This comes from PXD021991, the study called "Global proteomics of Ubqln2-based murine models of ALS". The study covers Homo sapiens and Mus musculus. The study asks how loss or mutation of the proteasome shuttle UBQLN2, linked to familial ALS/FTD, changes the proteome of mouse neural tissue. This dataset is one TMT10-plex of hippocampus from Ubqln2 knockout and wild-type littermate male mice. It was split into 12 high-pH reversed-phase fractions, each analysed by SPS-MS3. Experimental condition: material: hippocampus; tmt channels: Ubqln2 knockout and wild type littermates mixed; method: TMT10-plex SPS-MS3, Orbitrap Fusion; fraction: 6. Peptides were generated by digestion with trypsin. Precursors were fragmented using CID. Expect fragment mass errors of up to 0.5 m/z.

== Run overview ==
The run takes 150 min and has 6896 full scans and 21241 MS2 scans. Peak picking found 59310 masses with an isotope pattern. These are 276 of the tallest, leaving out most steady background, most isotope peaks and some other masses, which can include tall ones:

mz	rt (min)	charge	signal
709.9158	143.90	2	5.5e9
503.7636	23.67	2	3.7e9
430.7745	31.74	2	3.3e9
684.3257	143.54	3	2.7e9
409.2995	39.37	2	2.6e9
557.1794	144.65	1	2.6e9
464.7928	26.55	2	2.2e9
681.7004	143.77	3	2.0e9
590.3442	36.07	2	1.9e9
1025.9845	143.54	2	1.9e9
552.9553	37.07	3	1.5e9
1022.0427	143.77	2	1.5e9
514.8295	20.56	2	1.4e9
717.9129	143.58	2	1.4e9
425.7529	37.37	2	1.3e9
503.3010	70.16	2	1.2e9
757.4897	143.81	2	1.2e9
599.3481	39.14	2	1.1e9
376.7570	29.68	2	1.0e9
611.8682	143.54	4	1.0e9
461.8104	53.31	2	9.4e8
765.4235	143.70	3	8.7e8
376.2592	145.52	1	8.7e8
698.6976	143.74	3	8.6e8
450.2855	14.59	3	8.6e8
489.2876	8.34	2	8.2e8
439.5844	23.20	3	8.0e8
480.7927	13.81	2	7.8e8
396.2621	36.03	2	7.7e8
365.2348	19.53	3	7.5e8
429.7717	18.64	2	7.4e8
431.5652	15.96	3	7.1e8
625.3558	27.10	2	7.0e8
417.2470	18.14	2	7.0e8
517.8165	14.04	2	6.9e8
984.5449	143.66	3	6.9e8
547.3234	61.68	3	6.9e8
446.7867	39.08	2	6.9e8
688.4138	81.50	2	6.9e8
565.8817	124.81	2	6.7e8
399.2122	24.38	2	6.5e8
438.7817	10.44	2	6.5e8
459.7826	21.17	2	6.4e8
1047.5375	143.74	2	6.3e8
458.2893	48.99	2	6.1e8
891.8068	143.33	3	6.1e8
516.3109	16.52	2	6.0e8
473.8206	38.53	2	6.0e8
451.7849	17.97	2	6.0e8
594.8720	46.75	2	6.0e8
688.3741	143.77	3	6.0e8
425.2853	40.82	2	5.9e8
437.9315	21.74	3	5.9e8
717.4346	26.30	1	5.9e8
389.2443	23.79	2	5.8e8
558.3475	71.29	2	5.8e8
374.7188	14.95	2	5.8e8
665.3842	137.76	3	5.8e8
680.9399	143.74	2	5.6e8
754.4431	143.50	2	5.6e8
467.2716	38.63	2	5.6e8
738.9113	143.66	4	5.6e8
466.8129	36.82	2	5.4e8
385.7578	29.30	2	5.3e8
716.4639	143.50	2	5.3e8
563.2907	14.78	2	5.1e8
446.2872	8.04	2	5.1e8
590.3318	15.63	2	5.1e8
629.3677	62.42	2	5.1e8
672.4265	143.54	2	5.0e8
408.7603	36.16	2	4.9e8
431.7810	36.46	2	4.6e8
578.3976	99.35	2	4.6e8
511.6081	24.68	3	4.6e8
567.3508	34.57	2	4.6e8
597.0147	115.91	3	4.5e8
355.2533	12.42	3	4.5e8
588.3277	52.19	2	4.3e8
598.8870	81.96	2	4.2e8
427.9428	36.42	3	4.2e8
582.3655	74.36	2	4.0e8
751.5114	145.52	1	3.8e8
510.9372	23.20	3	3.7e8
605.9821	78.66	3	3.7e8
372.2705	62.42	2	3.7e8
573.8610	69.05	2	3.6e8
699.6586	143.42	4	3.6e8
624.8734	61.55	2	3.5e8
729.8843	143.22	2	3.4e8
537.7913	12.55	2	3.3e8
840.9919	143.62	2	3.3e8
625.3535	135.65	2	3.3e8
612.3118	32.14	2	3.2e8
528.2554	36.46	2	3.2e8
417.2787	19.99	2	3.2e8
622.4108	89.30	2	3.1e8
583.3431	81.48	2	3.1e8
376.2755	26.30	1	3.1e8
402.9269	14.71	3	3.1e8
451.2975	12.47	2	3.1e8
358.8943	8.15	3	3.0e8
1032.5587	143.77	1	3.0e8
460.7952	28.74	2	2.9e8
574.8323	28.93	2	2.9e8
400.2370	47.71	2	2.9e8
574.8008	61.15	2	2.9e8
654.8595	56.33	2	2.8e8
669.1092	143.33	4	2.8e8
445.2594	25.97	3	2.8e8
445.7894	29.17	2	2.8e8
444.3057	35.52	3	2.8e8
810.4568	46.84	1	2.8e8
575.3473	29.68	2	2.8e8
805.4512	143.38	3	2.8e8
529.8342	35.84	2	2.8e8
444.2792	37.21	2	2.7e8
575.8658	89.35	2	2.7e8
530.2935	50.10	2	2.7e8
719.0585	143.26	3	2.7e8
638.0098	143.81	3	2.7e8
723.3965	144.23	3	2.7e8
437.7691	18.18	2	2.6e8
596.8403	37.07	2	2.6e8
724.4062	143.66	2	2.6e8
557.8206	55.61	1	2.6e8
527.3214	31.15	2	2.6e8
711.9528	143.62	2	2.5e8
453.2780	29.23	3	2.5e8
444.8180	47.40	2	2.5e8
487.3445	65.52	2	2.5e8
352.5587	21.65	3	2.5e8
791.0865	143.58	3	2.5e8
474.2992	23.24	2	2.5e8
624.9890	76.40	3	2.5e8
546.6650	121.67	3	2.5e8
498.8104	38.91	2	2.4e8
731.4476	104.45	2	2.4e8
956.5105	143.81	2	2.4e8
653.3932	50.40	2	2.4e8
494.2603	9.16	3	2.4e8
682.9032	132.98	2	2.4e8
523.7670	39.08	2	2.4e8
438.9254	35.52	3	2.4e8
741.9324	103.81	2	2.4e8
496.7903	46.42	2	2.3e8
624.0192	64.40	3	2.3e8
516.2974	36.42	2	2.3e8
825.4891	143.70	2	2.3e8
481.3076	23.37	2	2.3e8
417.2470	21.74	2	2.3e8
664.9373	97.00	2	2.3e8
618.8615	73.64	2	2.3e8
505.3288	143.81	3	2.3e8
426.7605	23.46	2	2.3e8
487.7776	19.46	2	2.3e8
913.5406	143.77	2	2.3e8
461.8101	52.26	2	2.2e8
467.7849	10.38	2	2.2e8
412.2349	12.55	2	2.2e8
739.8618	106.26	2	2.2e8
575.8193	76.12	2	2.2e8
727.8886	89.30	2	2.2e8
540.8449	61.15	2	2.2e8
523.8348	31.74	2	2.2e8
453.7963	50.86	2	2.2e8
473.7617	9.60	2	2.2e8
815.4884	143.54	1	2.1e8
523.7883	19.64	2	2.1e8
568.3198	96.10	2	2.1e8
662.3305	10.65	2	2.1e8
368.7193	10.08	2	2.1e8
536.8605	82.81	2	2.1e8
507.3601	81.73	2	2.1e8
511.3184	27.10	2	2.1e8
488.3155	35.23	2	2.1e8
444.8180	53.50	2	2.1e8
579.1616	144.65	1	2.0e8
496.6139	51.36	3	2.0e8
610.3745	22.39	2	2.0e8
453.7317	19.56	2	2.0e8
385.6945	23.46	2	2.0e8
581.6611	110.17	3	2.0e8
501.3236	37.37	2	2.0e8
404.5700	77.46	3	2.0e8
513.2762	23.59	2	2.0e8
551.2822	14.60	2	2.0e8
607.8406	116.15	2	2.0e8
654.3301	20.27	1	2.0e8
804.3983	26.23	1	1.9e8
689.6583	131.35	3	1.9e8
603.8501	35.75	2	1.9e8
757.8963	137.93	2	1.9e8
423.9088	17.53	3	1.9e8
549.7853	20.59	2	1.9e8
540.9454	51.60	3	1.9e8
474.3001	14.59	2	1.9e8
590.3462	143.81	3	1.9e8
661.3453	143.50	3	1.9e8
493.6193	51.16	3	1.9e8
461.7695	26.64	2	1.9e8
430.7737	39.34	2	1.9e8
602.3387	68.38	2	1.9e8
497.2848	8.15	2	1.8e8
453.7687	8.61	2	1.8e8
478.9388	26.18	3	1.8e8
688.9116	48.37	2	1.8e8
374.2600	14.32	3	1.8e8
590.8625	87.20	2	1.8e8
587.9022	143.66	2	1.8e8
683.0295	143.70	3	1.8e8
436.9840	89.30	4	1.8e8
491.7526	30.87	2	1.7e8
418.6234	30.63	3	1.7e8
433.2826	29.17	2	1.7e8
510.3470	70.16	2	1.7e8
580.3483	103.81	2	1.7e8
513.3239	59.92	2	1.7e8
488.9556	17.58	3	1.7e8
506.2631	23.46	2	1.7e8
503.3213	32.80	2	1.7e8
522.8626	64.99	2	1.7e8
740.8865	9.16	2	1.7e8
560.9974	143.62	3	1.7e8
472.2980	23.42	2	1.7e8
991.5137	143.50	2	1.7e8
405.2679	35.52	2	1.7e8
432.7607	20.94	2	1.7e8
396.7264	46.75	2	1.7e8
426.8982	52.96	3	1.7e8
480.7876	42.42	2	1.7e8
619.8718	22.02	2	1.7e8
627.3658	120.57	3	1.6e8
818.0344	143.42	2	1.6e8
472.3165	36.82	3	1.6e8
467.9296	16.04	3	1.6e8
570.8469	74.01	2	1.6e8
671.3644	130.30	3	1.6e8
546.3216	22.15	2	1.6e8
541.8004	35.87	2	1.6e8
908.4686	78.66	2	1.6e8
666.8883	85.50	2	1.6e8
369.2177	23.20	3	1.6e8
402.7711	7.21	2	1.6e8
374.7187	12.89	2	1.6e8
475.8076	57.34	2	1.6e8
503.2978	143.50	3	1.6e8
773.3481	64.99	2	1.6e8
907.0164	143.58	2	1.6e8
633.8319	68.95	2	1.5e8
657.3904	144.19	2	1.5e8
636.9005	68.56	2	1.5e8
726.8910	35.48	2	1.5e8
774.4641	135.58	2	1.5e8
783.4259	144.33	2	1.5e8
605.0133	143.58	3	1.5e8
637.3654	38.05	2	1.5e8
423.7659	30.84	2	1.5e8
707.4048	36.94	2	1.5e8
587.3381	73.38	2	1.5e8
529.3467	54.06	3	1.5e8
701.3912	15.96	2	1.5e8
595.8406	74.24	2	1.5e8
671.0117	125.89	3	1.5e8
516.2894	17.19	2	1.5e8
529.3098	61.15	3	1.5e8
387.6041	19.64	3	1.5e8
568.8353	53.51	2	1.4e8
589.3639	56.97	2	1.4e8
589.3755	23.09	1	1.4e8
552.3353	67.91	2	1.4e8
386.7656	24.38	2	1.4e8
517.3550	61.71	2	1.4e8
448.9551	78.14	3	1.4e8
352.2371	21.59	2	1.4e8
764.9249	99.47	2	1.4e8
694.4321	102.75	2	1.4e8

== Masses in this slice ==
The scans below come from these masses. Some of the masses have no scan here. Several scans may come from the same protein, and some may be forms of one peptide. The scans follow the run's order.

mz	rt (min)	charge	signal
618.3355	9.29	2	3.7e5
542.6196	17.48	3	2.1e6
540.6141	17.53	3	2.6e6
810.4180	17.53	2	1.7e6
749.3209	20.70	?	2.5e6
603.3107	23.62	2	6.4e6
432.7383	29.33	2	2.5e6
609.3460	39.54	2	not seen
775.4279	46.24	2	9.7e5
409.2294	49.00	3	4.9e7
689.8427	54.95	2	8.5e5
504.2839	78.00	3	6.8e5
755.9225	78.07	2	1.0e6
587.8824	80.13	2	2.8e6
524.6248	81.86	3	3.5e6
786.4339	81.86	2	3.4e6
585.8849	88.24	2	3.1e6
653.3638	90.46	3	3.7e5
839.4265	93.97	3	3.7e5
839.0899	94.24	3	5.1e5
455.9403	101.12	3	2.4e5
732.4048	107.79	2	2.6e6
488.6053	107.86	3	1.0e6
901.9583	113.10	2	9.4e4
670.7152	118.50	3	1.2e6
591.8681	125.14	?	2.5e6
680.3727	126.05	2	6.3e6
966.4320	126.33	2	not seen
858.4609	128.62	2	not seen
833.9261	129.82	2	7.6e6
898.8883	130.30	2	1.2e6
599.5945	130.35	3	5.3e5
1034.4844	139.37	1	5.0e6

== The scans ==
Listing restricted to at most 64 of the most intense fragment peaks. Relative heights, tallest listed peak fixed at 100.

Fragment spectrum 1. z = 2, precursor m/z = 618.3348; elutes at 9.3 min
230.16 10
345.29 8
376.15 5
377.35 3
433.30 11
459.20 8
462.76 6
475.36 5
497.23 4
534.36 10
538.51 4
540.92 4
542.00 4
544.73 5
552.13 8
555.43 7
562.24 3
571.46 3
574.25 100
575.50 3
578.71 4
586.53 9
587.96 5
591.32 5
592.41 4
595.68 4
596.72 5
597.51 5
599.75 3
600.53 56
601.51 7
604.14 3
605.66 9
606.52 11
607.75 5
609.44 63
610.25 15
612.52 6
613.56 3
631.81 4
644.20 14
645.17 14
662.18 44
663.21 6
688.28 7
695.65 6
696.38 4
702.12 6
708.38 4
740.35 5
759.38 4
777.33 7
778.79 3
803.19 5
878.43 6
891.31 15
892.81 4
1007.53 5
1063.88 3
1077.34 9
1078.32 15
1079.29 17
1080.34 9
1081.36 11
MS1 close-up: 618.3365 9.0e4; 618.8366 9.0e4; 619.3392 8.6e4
Interpretation: (tmt)-DNDQTGK(tmt)
Chance of being right: 0.99
Peak labels:
- 376.15: y1 +K(tmt)
- 433.30: y2 +G
- 534.36: y3 +T
- 662.18: y4 +Q
- 777.33: y5 +D
- 345.29: b1 +(tmt)-D
- 459.20: b2 +N
- 574.25: b3 +D
- 759.38: y5-18
- 609.44: p-18(2+)
- 663.21: y4 isotope

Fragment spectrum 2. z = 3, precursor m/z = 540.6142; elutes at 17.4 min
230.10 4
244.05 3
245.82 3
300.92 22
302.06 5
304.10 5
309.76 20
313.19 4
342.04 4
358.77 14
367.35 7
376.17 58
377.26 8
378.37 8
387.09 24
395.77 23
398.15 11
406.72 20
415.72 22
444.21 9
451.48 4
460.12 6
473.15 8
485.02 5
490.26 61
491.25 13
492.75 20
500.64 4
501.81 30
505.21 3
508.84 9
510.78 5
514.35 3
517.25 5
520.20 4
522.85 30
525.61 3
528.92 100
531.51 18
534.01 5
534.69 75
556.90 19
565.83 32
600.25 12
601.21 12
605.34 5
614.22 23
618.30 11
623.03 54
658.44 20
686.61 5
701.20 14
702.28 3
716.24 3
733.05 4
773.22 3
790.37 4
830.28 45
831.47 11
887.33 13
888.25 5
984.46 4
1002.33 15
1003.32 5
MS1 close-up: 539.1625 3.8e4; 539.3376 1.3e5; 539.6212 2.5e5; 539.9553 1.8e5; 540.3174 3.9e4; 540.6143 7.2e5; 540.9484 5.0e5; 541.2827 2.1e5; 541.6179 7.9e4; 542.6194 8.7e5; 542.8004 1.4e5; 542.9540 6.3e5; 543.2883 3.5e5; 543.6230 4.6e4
Interpretation: (tmt)-PASDTEGDQNK(tmt)
Chance of being right: 0.99
Peak labels:
- 376.17: y1 +K(tmt)
- 490.26: y2 +N
- 618.30: y3 +Q
- 309.76: y3(2+)
- 790.37: y5 +GD
- 395.77: y5(2+)
- 460.12: y6(2+) +E
- 510.78: y7(2+) +T
- 398.15: b2 +(tmt)-PA
- 600.25: b4 +SD
- 701.20: b5 +T
- 830.28: b6 +E
- 415.72: b6(2+)
- 887.33: b7 +G
- 444.21: b7(2+)
- 1002.33: b8 +D
- 501.81: b8(2+)
- 565.83: b9(2+) +Q
- 623.03: b10(2+) +N
- 473.15: y2-17
- 601.21: y3-17
- 716.24: y4-17
- 342.04: b5-18(2+)
- 406.72: b6-18(2+)
- 492.75: b8-18(2+)
- 556.90: b9-18(2+)
- 387.09: y5-17(2+) or y5-18(2+)
- 534.69: p-18(3+)
- 377.26: y1 isotope
- 491.25: y2 isotope
- 702.28: b5 isotope
- 831.47: b6 isotope
- 888.25: b7 isotope
- 1003.32: b8 isotope

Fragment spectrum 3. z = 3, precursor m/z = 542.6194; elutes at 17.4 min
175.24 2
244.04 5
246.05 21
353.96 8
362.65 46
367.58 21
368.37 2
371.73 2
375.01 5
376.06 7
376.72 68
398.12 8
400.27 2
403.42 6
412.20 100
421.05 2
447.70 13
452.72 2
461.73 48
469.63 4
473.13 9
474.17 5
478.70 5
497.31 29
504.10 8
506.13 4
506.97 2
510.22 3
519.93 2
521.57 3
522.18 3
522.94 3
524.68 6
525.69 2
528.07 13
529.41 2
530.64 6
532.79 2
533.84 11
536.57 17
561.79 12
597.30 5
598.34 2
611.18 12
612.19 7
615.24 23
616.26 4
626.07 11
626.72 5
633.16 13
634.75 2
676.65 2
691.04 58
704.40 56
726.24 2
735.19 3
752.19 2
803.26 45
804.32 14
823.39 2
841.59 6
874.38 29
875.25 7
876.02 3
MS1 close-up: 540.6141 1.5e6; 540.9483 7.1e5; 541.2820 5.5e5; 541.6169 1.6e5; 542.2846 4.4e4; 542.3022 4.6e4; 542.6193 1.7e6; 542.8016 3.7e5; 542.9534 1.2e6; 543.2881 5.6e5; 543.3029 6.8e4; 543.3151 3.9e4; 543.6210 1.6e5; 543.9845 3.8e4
Interpretation: unknown

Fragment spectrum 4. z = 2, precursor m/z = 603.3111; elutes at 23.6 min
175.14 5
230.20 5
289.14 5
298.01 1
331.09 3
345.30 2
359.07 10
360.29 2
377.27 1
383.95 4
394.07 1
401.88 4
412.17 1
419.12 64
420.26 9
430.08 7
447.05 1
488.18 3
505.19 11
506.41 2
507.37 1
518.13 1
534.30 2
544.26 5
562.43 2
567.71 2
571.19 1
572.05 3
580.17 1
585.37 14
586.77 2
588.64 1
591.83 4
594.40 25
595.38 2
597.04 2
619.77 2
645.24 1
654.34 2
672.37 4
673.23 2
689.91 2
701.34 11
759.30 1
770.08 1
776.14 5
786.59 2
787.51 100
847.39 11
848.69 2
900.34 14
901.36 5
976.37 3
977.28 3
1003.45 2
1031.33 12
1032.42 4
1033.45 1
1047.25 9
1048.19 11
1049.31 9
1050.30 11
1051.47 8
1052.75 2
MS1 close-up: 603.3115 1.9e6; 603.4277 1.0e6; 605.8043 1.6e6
Interpretation: (tmt)-EANQDLMR
Chance of being right: 0.90
Alternative assignments: (tmt)-EANQDIMR (0.05)
Peak labels (top candidate):
- 175.14: y1 +R
- 419.12: y3 +LM
- 776.14: y6 +NQD
- 847.39: y7 +A
- 359.07: b1 +(tmt)-E
- 430.08: b2 +A
- 544.26: b3 +N
- 672.37: b4 +Q
- 787.51: b5 +D
- 900.34: b6 +L
- 1031.33: b7 +M
- 289.14: y2-17
- 331.09: a1
- 594.40: p-18(2+)
- 420.26: y3 isotope
- 673.23: b4 isotope
- 901.36: b6 isotope
- 1032.42: b7 isotope

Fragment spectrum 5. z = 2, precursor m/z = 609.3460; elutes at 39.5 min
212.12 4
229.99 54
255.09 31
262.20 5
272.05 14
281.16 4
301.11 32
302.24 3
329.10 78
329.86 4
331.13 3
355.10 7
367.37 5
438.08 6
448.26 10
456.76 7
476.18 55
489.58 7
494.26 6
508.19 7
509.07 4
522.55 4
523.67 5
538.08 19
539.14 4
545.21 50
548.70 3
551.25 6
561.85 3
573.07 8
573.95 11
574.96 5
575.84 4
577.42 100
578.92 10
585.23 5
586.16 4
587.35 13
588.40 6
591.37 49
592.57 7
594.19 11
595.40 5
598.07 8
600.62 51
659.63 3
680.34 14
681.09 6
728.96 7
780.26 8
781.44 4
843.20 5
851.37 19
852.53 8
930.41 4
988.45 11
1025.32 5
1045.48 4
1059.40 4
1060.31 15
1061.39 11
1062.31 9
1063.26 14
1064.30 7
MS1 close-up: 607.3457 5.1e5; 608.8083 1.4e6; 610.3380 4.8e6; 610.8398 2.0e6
Interpretation: (tmt)-HALEYSLR
Chance of being right: 0.90
Peak labels:
- 538.08: y4
- 780.26: y6 +LE
- 851.37: y7 +A
- 438.08: b2 +(tmt)-HA
- 551.25: b3 +L
- 680.34: b4 +E
- 930.41: b6 +YS
- 1025.32: b7-18
- 600.62: p-18(2+)
- 539.14: y4 isotope
- 781.44: y6 isotope
- 852.53: y7 isotope

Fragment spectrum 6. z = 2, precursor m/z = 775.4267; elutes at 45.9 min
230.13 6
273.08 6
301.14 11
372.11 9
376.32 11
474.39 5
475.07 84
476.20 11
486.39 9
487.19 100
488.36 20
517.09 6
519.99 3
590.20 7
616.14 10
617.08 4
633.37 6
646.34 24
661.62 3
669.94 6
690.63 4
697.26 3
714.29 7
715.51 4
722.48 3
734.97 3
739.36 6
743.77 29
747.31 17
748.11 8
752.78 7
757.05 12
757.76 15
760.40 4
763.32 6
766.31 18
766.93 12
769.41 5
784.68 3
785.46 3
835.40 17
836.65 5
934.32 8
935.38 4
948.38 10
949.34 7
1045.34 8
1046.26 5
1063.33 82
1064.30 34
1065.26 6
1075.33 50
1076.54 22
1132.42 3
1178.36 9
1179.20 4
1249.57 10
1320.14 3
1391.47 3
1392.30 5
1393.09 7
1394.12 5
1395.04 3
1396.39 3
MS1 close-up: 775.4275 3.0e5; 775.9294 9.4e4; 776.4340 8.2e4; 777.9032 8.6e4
Interpretation: (tmt)-AAN(deam)EVSSADVK(tmt)
Chance of being right: 0.98
Peak labels:
- 376.32: y1 +K(tmt)
- 475.07: y2 +V
- 590.20: y3 +D
- 835.40: y6 +SSA
- 934.32: y7 +V
- 1063.33: y8 +E
- 1178.36: y9 +N(deam)
- 1249.57: y10 +A
- 301.14: b1 +(tmt)-A
- 372.11: b2 +A
- 487.19: b3 +N(deam)
- 616.14: b4 +E
- 1075.33: b9
- 1045.34: y8-18
- 697.26: b5-18
- 273.08: a1
- 766.31: p-18(2+)
- 476.20: y2 isotope
- 488.36: b3 isotope
- 617.08: b4 isotope
- 935.38: y7 isotope
- 1046.26: y8-18 isotope
- 1064.30: y8 isotope
- 1179.20: y9 isotope

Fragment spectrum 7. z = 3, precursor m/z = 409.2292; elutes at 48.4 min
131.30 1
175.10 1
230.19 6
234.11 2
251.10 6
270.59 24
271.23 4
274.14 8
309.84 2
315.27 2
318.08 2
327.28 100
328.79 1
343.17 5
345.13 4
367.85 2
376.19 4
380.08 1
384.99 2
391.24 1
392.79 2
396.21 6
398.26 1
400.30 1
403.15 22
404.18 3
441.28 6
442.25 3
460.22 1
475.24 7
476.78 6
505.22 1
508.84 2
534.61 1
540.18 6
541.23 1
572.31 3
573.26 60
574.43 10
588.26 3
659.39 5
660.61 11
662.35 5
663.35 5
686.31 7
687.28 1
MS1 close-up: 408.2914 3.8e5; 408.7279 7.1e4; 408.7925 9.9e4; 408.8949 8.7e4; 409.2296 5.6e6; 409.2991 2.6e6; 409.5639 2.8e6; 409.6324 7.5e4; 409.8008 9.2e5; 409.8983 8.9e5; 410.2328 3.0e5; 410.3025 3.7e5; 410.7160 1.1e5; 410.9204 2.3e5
Interpretation: (tmt)-DIDIHEVR
Chance of being right: 0.99
Peak labels:
- 274.14: y2 +VR
- 403.15: y3 +E
- 540.18: y4 +H
- 270.59: y4(2+)
- 327.28: y5(2+) +I
- 345.13: b1 +(tmt)-D
- 573.26: b3 +ID
- 686.31: b4 +I
- 476.78: b6(2+) +HE
- 404.18: y3 isotope
- 541.23: y4 isotope
- 574.43: b3 isotope
- 687.28: b4 isotope

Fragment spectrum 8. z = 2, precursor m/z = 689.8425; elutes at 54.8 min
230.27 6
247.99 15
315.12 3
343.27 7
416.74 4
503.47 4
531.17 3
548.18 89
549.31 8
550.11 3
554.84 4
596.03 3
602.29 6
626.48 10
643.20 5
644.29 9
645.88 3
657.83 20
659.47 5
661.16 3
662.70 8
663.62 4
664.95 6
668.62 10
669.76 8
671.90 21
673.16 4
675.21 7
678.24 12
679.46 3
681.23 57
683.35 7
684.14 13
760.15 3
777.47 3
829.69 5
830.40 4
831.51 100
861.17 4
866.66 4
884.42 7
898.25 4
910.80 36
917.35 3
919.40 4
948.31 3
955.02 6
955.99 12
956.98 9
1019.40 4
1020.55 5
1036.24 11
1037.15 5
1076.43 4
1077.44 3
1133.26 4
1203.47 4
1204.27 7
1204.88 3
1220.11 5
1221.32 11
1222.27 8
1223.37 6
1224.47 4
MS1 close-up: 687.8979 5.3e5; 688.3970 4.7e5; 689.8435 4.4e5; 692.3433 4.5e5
Interpretation: (tmt)-LC(cam)VNDMGGQR
Chance of being right: 0.99
Peak labels:
- 548.18: y5
- 1036.24: y9
- 343.27: b1 +(tmt)-L
- 602.29: b3 +C(cam)V
- 831.51: b5 +ND
- 1076.43: b8 +MGG
- 531.17: y5-17
- 760.15: y7-17
- 315.12: a1
- 681.23: p-18(2+)
- 549.31: y5 isotope
- 1037.15: y9 isotope
- 1077.44: b8 isotope

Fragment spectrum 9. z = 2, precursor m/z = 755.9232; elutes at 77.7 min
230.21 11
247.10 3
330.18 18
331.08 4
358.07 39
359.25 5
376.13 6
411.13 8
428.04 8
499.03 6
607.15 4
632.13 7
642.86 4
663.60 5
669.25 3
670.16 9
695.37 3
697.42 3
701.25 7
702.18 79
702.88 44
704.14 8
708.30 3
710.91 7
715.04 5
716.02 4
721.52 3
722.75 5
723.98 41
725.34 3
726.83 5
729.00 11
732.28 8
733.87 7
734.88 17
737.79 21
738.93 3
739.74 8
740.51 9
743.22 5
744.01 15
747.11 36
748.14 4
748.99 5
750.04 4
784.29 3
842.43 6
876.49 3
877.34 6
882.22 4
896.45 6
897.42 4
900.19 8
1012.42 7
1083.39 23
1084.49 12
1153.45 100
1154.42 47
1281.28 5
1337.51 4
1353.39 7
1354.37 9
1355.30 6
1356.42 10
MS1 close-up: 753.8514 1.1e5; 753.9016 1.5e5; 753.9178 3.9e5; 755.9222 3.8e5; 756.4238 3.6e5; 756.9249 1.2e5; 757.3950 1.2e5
Interpretation: (tmt)-QPC(cam)GGLGLAPGVR
Chance of being right: 0.98
Peak labels:
- 331.08: y3 +GVR
- 428.04: y4 +P
- 499.03: y5 +A
- 669.25: y7 +GL
- 896.45: y10 +GGL
- 1153.45: y12 +PC(cam)
- 358.07: b1 +(tmt)-Q
- 842.43: b6
- 1012.42: b8 +GL
- 1083.39: b9 +A
- 411.13: y4-17
- 882.22: b7-17
- 330.18: a1
- 701.25: a5
- 747.11: p-18(2+)
- 359.25: b1 isotope
- 897.42: y10 isotope
- 1084.49: b9 isotope
- 1154.42: y12 isotope

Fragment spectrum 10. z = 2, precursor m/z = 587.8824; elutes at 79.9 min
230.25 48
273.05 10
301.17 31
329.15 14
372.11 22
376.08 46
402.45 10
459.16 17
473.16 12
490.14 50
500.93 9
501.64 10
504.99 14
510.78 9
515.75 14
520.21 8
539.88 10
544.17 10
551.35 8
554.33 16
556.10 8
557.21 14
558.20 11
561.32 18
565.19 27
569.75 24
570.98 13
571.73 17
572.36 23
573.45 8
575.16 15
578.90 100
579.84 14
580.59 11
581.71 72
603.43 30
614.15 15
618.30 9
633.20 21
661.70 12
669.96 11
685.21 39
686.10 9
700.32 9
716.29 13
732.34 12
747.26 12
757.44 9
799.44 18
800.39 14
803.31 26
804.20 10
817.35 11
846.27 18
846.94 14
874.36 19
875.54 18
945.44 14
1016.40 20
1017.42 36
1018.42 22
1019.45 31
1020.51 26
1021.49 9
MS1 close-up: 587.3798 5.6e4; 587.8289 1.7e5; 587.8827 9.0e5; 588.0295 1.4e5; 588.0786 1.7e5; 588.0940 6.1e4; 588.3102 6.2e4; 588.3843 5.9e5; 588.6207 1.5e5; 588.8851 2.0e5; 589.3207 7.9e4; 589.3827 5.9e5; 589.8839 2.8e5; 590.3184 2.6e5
Interpretation: (tmt)-AASLLNK(tmt)
Chance of being right: 0.99
Peak labels:
- 376.08: y1 +K(tmt)
- 490.14: y2 +N
- 603.43: y3 +L
- 716.29: y4 +L
- 803.31: y5 +S
- 874.36: y6 +A
- 301.17: b1 +(tmt)-A
- 372.11: b2 +A
- 459.16: b3 +S
- 572.36: b4 +L
- 685.21: b5 +L
- 799.44: b6 +N
- 473.16: y2-17
- 273.05: a1
- 578.90: p-18(2+)
- 573.45: b4 isotope
- 686.10: b5 isotope
- 804.20: y5 isotope

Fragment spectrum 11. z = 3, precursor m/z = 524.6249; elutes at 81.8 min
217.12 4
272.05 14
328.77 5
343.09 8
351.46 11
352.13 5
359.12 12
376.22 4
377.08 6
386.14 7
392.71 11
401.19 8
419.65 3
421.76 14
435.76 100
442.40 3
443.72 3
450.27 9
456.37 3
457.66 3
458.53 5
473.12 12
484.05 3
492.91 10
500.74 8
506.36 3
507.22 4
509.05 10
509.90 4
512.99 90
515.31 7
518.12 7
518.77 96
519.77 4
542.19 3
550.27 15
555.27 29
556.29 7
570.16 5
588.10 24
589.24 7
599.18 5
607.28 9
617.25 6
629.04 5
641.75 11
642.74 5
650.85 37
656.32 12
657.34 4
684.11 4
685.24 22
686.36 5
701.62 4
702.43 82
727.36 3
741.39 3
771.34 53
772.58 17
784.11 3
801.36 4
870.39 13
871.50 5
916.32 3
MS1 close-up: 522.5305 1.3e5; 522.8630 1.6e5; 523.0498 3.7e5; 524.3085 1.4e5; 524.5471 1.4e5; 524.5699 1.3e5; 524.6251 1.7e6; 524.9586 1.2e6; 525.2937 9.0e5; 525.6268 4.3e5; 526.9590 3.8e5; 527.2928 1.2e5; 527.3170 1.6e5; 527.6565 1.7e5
Interpretation: (tmt)-VLITDVNDNSPR
Chance of being right: 0.99
Peak labels:
- 272.05: y2 +PR
- 359.12: y3 +S
- 473.12: y4 +N
- 588.10: y5 +D
- 351.46: y6(2+) +N
- 801.36: y7 +V
- 401.19: y7(2+)
- 916.32: y8 +D
- 509.05: y9(2+) +T
- 555.27: b3 +(tmt)-VLI
- 656.32: b4 +T
- 771.34: b5 +D
- 870.39: b6 +V
- 435.76: b6(2+)
- 492.91: b7(2+) +N
- 550.27: b8(2+) +D
- 607.28: b9(2+) +N
- 650.85: b10(2+) +S
- 570.16: y5-18
- 641.75: b10-18(2+)
- 518.77: p-18(3+)
- 556.29: b3 isotope
- 589.24: y5 isotope
- 657.34: b4 isotope
- 871.50: b6 isotope

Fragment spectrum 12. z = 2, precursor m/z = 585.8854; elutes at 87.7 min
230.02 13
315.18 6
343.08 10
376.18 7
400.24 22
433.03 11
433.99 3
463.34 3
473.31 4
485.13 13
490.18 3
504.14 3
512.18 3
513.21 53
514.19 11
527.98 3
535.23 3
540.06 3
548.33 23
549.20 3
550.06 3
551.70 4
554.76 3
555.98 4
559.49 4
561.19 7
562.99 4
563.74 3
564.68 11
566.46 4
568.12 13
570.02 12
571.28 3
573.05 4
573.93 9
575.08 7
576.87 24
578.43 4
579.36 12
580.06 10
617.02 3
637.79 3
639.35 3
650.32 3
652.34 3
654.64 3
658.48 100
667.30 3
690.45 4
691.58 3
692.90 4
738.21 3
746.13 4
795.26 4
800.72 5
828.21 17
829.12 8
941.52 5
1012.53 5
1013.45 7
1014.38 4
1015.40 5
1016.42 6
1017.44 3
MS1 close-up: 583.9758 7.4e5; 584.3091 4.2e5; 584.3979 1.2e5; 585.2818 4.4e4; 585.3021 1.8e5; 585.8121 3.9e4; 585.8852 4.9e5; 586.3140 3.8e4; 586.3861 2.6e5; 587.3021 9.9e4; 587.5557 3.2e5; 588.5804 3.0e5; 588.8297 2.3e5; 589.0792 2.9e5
Interpretation: (tmt)-IGLPGAGK(tmt)
Chance of being right: 0.80
Alternative assignments: (tmt)-LGLPGAGK(tmt) (0.10)
Peak labels (top candidate):
- 376.18: y1 +K(tmt)
- 433.03: y2 +G
- 504.14: y3 +A
- 561.19: y4 +G
- 658.48: y5 +P
- 828.21: y7 +GL
- 343.08: b1 +(tmt)-I
- 400.24: b2 +G
- 513.21: b3 +L
- 667.30: b5 +PG
- 738.21: b6 +A
- 795.26: b7 +G
- 315.18: a1
- 485.13: a3
- 576.87: p-18(2+)
- 433.99: y2 isotope
- 514.19: b3 isotope
- 829.12: y7 isotope

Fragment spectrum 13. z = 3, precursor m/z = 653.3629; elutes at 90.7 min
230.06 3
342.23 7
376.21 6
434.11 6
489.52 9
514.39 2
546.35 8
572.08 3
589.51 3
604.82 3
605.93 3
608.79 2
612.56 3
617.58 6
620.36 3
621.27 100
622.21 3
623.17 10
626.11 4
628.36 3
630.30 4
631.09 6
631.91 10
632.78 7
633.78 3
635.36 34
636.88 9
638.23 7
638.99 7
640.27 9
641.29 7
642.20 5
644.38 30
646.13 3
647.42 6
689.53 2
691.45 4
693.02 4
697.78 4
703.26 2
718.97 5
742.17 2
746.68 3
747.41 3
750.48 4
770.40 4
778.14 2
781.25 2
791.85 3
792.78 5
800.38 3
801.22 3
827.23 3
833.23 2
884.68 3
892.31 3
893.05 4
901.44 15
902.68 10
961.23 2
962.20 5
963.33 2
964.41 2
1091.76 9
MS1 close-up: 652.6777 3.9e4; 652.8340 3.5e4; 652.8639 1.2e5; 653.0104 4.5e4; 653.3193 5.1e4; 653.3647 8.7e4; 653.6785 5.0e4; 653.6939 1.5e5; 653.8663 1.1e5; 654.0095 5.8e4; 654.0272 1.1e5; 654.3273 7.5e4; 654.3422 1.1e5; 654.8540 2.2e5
Interpretation: (tmt)-QTIFNEEPSHGLK(tmt)
Chance of being right: 0.99
Peak labels:
- 376.21: y1 +K(tmt)
- 489.52: y2 +L
- 770.40: y5 +SHG
- 620.36: y9(2+)
- 750.48: y11(2+) +IF
- 1091.76: b7

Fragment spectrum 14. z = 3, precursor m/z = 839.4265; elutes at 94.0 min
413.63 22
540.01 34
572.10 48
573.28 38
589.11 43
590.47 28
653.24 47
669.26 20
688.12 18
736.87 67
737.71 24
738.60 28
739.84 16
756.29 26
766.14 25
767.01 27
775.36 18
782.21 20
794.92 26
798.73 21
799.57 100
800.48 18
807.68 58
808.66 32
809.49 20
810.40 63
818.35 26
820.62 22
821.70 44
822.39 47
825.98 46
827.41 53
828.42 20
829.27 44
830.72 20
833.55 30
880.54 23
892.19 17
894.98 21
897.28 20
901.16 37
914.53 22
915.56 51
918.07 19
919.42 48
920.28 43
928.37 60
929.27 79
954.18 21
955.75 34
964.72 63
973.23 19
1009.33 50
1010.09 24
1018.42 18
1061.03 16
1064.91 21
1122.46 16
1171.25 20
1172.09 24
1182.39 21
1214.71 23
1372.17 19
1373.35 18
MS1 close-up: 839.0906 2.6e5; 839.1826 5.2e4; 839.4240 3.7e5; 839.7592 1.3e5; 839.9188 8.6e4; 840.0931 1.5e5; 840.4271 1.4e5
Interpretation: (tmt)-AGITPSYPQGSSWEHVSNNVR isolated at M+1
Chance of being right: 0.90
Alternative assignments: (tmt)-AGITPSYPQGSSWEHVSN(deam)NVR (0.05)
Peak labels (top candidate):
- 589.11: y5
- 954.18: y8 +EHV
- 798.73: y14(2+)
- 880.54: y15(2+) +Y
- 572.10: b4
- 669.26: b5 +P
- 756.29: b6 +S
- 919.42: b7 +Y
- 914.53: b15(2+)
- 1064.91: b18(2+) +VSN
- 1171.25: b20(2+) +NV
- 1122.46: y9-18
- 688.12: y6 or b12(2+)

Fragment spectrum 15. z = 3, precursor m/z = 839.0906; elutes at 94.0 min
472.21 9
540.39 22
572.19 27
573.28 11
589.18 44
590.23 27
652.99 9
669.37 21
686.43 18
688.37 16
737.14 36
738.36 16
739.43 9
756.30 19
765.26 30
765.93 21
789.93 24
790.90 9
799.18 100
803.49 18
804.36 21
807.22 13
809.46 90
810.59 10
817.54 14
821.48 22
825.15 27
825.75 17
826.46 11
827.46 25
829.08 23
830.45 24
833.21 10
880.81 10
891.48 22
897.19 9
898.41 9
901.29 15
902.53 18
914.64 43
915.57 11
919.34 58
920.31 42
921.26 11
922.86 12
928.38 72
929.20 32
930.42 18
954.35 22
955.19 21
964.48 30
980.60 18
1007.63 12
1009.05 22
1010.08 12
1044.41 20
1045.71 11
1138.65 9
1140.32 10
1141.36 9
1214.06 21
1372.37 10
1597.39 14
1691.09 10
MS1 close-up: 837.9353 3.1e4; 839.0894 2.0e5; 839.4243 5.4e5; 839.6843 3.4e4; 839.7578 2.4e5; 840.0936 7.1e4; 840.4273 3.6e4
Interpretation: (tmt)-AGITPSYPQGSSWEHVSNNVR
Chance of being right: 0.99
Peak labels:
- 589.18: y5
- 954.35: y8 +EHV
- 1140.32: y9 +W
- 686.43: y12(2+) +GSS
- 799.18: y14(2+) +PQ
- 880.81: y15(2+) +Y
- 572.19: b4
- 669.37: b5 +P
- 756.30: b6 +S
- 919.34: b7 +Y
- 914.64: b15(2+)
- 964.48: b16(2+) +V
- 1007.63: b17(2+) +S
- 789.93: y14-18(2+)
- 901.29: b7-18
- 688.37: b12(2+) or y6
- 833.21: p-18(3+)
- 573.28: b4 isotope
- 920.31: b7 isotope
- 1141.36: y9 isotope

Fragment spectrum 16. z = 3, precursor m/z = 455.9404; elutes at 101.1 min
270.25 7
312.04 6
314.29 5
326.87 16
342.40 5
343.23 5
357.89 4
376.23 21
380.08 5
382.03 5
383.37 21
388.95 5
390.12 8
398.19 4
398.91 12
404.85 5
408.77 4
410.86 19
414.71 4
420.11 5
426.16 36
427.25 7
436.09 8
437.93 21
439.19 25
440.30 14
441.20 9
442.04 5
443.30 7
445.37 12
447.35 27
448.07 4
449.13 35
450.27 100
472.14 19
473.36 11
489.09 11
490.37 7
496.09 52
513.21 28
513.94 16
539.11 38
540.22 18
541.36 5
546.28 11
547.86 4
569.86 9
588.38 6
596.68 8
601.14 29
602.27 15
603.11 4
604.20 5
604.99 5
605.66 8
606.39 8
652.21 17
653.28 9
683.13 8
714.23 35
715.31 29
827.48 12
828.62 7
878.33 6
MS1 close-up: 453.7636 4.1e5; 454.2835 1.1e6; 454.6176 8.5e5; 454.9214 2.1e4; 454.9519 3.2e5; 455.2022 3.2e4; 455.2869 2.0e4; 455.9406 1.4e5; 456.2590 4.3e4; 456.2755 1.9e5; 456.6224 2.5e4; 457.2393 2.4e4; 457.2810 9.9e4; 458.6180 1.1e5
Interpretation: (tmt)-ELEIILNHR
Chance of being right: 0.99
Peak labels:
- 312.04: y2 +HR
- 426.16: y3 +N
- 539.11: y4 +L
- 652.21: y5 +I
- 326.87: y5(2+)
- 383.37: y6(2+) +I
- 472.14: b2 +(tmt)-EL
- 601.14: b3 +E
- 714.23: b4 +I
- 827.48: b5 +I
- 427.25: y3 isotope
- 540.22: y4 isotope
- 602.27: b3 isotope
- 653.28: y5 isotope
- 828.62: b5 isotope

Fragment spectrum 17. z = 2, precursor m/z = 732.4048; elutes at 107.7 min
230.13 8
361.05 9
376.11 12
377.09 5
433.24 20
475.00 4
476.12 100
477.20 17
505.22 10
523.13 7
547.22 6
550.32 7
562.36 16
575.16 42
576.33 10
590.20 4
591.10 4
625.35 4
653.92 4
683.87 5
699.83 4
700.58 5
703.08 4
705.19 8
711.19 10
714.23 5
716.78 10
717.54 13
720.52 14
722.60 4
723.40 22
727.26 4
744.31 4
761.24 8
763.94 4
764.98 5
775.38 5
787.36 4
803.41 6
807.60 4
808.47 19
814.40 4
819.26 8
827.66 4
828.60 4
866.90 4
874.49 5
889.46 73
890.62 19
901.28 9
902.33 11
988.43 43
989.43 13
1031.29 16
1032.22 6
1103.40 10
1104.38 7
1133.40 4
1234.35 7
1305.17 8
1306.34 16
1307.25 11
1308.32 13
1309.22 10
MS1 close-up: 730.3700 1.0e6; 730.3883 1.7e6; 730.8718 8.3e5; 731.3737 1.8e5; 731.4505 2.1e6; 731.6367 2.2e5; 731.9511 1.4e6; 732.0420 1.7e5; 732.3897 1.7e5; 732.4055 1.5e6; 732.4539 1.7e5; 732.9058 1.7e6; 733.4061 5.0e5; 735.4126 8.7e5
Interpretation: (tmt)-MDVPMVEGK(tmt)
Chance of being right: 0.99
Peak labels:
- 376.11: y1 +K(tmt)
- 433.24: y2 +G
- 562.36: y3 +E
- 889.46: y6 +PMV
- 988.43: y7 +V
- 1103.40: y8 +D
- 361.05: b1 +(tmt)-M
- 476.12: b2 +D
- 575.16: b3 +V
- 803.41: b5 +PM
- 902.33: b6 +V
- 1031.29: b7 +E
- 547.22: a3
- 723.40: p-18(2+)
- 477.20: b2 isotope
- 576.33: b3 isotope
- 890.62: y6 isotope
- 989.43: y7 isotope
- 1032.22: b7 isotope
- 1104.38: y8 isotope

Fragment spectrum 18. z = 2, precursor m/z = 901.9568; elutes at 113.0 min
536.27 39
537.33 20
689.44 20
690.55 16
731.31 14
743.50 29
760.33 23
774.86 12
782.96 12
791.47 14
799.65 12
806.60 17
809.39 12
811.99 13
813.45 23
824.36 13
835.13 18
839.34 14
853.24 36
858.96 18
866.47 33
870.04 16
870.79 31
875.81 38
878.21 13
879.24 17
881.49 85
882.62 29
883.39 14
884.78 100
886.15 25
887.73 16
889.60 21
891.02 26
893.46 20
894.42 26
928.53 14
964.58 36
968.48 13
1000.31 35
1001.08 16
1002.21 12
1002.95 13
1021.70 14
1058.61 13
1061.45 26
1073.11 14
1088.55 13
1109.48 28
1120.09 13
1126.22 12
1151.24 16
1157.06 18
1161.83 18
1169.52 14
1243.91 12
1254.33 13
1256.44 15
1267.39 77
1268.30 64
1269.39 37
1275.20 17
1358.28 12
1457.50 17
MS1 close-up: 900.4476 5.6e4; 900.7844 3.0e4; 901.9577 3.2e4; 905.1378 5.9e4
Interpretation: unassigned

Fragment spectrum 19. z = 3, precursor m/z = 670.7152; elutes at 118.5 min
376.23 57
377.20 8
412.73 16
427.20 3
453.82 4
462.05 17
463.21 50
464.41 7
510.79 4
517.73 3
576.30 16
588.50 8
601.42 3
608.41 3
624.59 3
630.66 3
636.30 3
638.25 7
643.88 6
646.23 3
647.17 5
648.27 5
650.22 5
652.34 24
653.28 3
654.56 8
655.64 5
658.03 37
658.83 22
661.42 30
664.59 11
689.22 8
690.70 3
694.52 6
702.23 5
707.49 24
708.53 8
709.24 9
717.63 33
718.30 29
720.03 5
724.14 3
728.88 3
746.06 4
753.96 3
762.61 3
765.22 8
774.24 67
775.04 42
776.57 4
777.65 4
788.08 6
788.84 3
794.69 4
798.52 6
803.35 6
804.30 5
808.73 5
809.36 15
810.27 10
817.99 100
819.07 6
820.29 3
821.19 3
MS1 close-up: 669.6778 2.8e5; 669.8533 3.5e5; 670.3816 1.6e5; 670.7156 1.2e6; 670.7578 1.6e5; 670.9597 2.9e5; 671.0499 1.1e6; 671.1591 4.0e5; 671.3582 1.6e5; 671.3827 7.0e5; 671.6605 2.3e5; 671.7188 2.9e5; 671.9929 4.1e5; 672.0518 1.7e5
Interpretation: no confident match

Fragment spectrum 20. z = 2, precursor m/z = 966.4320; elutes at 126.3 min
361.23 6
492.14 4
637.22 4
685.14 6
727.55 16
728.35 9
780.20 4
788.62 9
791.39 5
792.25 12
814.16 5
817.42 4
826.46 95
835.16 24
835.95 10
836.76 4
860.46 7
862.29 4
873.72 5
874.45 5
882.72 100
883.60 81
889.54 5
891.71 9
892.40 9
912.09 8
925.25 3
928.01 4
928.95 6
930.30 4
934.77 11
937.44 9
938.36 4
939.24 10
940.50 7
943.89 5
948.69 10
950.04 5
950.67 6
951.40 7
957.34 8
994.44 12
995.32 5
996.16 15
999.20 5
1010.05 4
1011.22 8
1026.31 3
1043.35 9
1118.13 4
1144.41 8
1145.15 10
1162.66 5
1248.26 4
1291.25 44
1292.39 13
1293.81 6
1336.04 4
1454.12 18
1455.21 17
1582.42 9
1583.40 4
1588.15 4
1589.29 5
Interpretation: (tmt)-NPDEEDNTFYQSLM
Chance of being right: 0.80
Peak labels:
- 685.14: b4
- 814.16: b5 +E
- 1043.35: b7 +DN
- 1144.41: b8 +T
- 1291.25: b9 +F
- 1582.42: b11 +YQ
- 912.09: b6-17
- 1026.31: b7-17
- 957.34: p-18(2+)
- 1292.39: b9 isotope
- 1583.40: b11 isotope

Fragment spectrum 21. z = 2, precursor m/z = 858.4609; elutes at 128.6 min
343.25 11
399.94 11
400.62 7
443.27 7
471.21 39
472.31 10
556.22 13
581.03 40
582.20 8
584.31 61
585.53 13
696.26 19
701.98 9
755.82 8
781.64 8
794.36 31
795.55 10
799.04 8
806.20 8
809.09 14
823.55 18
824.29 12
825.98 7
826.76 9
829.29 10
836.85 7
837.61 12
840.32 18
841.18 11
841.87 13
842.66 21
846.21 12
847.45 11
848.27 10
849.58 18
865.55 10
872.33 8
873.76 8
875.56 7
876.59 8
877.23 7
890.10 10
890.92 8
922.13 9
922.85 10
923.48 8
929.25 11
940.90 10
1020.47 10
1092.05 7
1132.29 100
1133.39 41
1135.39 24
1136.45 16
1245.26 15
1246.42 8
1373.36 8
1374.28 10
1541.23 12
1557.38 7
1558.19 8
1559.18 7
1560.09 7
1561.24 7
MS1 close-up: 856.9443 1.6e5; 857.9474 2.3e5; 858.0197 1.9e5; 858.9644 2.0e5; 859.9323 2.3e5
Interpretation: (tmt)-LGALPLPEDNYER
Chance of being right: 0.98
Peak labels:
- 581.03: y4
- 696.26: y5 +D
- 922.13: y7 +PE
- 1132.29: y9 +PL
- 1245.26: y10 +L
- 1373.36: y12 +GA
- 343.25: b1 +(tmt)-L
- 399.94: b2 +G
- 471.21: b3 +A
- 584.31: b4 +L
- 794.36: b6 +PL
- 1020.47: b8 +PE
- 1135.39: b9 +D
- 443.27: a3
- 556.22: a4
- 849.58: p-18(2+)
- 472.31: b3 isotope
- 582.20: y4 isotope
- 795.55: b6 isotope
- 1133.39: y9 isotope
- 1136.45: b9 isotope
- 1246.42: y10 isotope

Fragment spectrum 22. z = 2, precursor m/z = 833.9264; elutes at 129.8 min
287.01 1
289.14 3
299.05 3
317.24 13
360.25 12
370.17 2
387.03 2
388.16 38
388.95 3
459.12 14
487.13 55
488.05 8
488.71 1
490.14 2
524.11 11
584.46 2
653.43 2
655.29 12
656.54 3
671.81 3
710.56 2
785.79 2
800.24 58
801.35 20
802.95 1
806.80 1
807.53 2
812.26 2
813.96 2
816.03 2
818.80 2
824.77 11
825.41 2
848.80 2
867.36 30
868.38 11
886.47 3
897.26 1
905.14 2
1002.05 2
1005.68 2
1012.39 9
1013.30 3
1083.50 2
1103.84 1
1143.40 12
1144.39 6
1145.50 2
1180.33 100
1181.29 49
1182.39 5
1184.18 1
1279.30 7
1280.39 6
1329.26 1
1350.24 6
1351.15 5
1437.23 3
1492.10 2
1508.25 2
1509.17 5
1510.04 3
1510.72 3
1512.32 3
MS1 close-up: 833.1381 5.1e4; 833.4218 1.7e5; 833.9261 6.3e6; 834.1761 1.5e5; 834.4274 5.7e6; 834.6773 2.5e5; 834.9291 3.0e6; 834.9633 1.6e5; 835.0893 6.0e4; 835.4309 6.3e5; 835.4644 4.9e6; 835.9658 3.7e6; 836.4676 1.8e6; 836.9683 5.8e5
Interpretation: (tmt)-SAVPAPDFEWYR
Chance of being right: 0.99
Peak labels:
- 524.11: y3 +WYR
- 800.24: y5 +FE
- 1012.39: y7 +PD
- 1083.50: y8 +A
- 1180.33: y9 +P
- 1279.30: y10 +V
- 317.24: b1 +(tmt)-S
- 388.16: b2 +A
- 487.13: b3 +V
- 655.29: b5 +PA
- 867.36: b7 +PD
- 1143.40: b9 +FE
- 370.17: b2-18
- 289.14: a1
- 360.25: a2
- 459.12: a3
- 824.77: p-18(2+)
- 488.05: b3 isotope
- 801.35: y5 isotope
- 868.38: b7 isotope
- 1013.30: y7 isotope
- 1144.39: b9 isotope
- 1181.29: y9 isotope
- 1280.39: y10 isotope

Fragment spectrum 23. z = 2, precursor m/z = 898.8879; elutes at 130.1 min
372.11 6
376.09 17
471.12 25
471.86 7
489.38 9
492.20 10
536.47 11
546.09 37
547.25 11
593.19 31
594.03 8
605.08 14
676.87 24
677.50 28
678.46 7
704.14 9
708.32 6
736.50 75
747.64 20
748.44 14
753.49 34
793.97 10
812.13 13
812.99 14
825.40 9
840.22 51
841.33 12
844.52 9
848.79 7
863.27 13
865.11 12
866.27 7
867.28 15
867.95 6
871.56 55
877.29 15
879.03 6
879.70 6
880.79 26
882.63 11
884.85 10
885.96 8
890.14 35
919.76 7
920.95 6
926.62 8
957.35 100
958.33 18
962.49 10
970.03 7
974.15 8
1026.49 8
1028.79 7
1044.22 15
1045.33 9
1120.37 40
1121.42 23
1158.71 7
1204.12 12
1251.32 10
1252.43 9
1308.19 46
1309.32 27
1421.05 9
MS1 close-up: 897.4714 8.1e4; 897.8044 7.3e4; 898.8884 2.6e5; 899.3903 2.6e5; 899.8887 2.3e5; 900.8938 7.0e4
Interpretation: (ac)-MESVGMYGFC(cam)GC(cam)K(tmt)
Chance of being right: 0.99
Peak labels:
- 376.09: y1 +K(tmt)
- 593.19: y3 +GC(cam)
- 753.49: y4 +C(cam)
- 957.35: y6 +GF
- 1120.37: y7 +Y
- 1251.32: y8 +M
- 1308.19: y9 +G
- 704.14: y10(2+) +V
- 747.64: y11(2+) +S
- 546.09: b5
- 840.22: b7 +MY
- 1044.22: b9 +GF
- 1204.12: b10 +C(cam)
- 372.11: b3-18
- 471.12: b4-18
- 879.03: b8-18
- 812.13: y12(2+) or a7
- 890.14: p-18(2+)
- 547.25: b5 isotope
- 594.03: y3 isotope
- 841.33: b7 isotope
- 958.33: y6 isotope
- 1045.33: b9 isotope
- 1121.42: y7 isotope
- 1252.43: y8 isotope
- 1309.32: y9 isotope

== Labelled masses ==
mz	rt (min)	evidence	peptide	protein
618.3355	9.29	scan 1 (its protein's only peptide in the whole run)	(tmt)-DNDQTGK(tmt)	Ccser2 (rests on one peptide)
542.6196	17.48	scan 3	unlabelled	-
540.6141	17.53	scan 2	(tmt)-PASDTEGDQNK(tmt)	Pcdh7
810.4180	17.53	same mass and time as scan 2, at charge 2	(tmt)-PASDTEGDQNK(tmt)	Pcdh7
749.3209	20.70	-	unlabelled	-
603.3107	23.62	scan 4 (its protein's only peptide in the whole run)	(tmt)-EANQDLMR	Tmem132b (rests on one peptide)
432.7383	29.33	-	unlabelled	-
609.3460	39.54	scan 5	(tmt)-HALEYSLR	Lsamp
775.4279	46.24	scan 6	(tmt)-AAN(deam)EVSSADVK(tmt)	Lsamp
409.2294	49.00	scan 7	(tmt)-DIDIHEVR	Hnrnpu
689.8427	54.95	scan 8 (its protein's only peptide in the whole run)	(tmt)-LC(cam)VNDMGGQR	Sema3e (rests on one peptide)
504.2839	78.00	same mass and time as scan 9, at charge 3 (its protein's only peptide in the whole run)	(tmt)-QPC(cam)GGLGLAPGVR	Hapln3 (rests on one peptide)
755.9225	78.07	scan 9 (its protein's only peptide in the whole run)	(tmt)-QPC(cam)GGLGLAPGVR	Hapln3 (rests on one peptide)
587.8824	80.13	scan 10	(tmt)-AASLLNK(tmt)	Phkb
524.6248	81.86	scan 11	(tmt)-VLITDVNDNSPR	Pcdh7
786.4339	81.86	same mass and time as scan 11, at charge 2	(tmt)-VLITDVNDNSPR	Pcdh7
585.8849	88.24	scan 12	(tmt)-IGLPGAGK(tmt) (I or L uncertain)	Hnrnpu (or a close relative)
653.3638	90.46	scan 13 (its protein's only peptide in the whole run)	(tmt)-QTIFNEEPSHGLK(tmt)	Zfp180 (rests on one peptide)
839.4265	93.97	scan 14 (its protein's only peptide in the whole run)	(tmt)-AGITPSYPQGSSWEHVSNNVR isolated at M+1	Tecpr1 (rests on one peptide)
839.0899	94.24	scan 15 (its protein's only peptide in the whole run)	(tmt)-AGITPSYPQGSSWEHVSNNVR	Tecpr1 (rests on one peptide)
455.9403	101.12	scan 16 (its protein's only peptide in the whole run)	(tmt)-ELEIILNHR	Trpc5 (rests on one peptide)
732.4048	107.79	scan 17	(tmt)-MDVPMVEGK(tmt)	P33monox
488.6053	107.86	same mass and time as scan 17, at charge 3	(tmt)-MDVPMVEGK(tmt)	P33monox
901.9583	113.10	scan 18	unlabelled	-
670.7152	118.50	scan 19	unlabelled	-
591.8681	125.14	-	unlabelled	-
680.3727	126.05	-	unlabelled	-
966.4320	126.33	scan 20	(tmt)-NPDEEDNTFYQSLM (uncertain)	Lxn, if the peptide is right
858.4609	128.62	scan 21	(tmt)-LGALPLPEDNYER	Pcdh7
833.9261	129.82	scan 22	(tmt)-SAVPAPDFEWYR	Lsamp
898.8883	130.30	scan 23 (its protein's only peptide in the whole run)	(ac)-MESVGMYGFC(cam)GC(cam)K(tmt)	Hspa12a (rests on one peptide)
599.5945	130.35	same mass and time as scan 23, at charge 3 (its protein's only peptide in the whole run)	(ac)-MESVGMYGFC(cam)GC(cam)K(tmt)	Hspa12a (rests on one peptide)
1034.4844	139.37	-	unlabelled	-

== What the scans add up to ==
- Scans 2, 11 and 21: 3 peptides of Protocadherin 7 (Pcdh7, A0A0A6YY83). These scans cover residues 296-307, 472-482 and 1103-1115 of its 1255 residues.
- Scans 5, 6 and 22: 3 peptides of Limbic system-associated membrane protein (Lsamp, Q8BLK3). These scans cover residues 90-97, 199-209 and 242-253 of its 341 residues.
- Scans 7 and 12: 2 peptides of Heterogeneous nuclear ribonucleoprotein U (Hnrnpu, Q8VEK3). These scans cover residues 329-336 and 479-486 of its 800 residues. 1 of the peptides could also come from a close relative.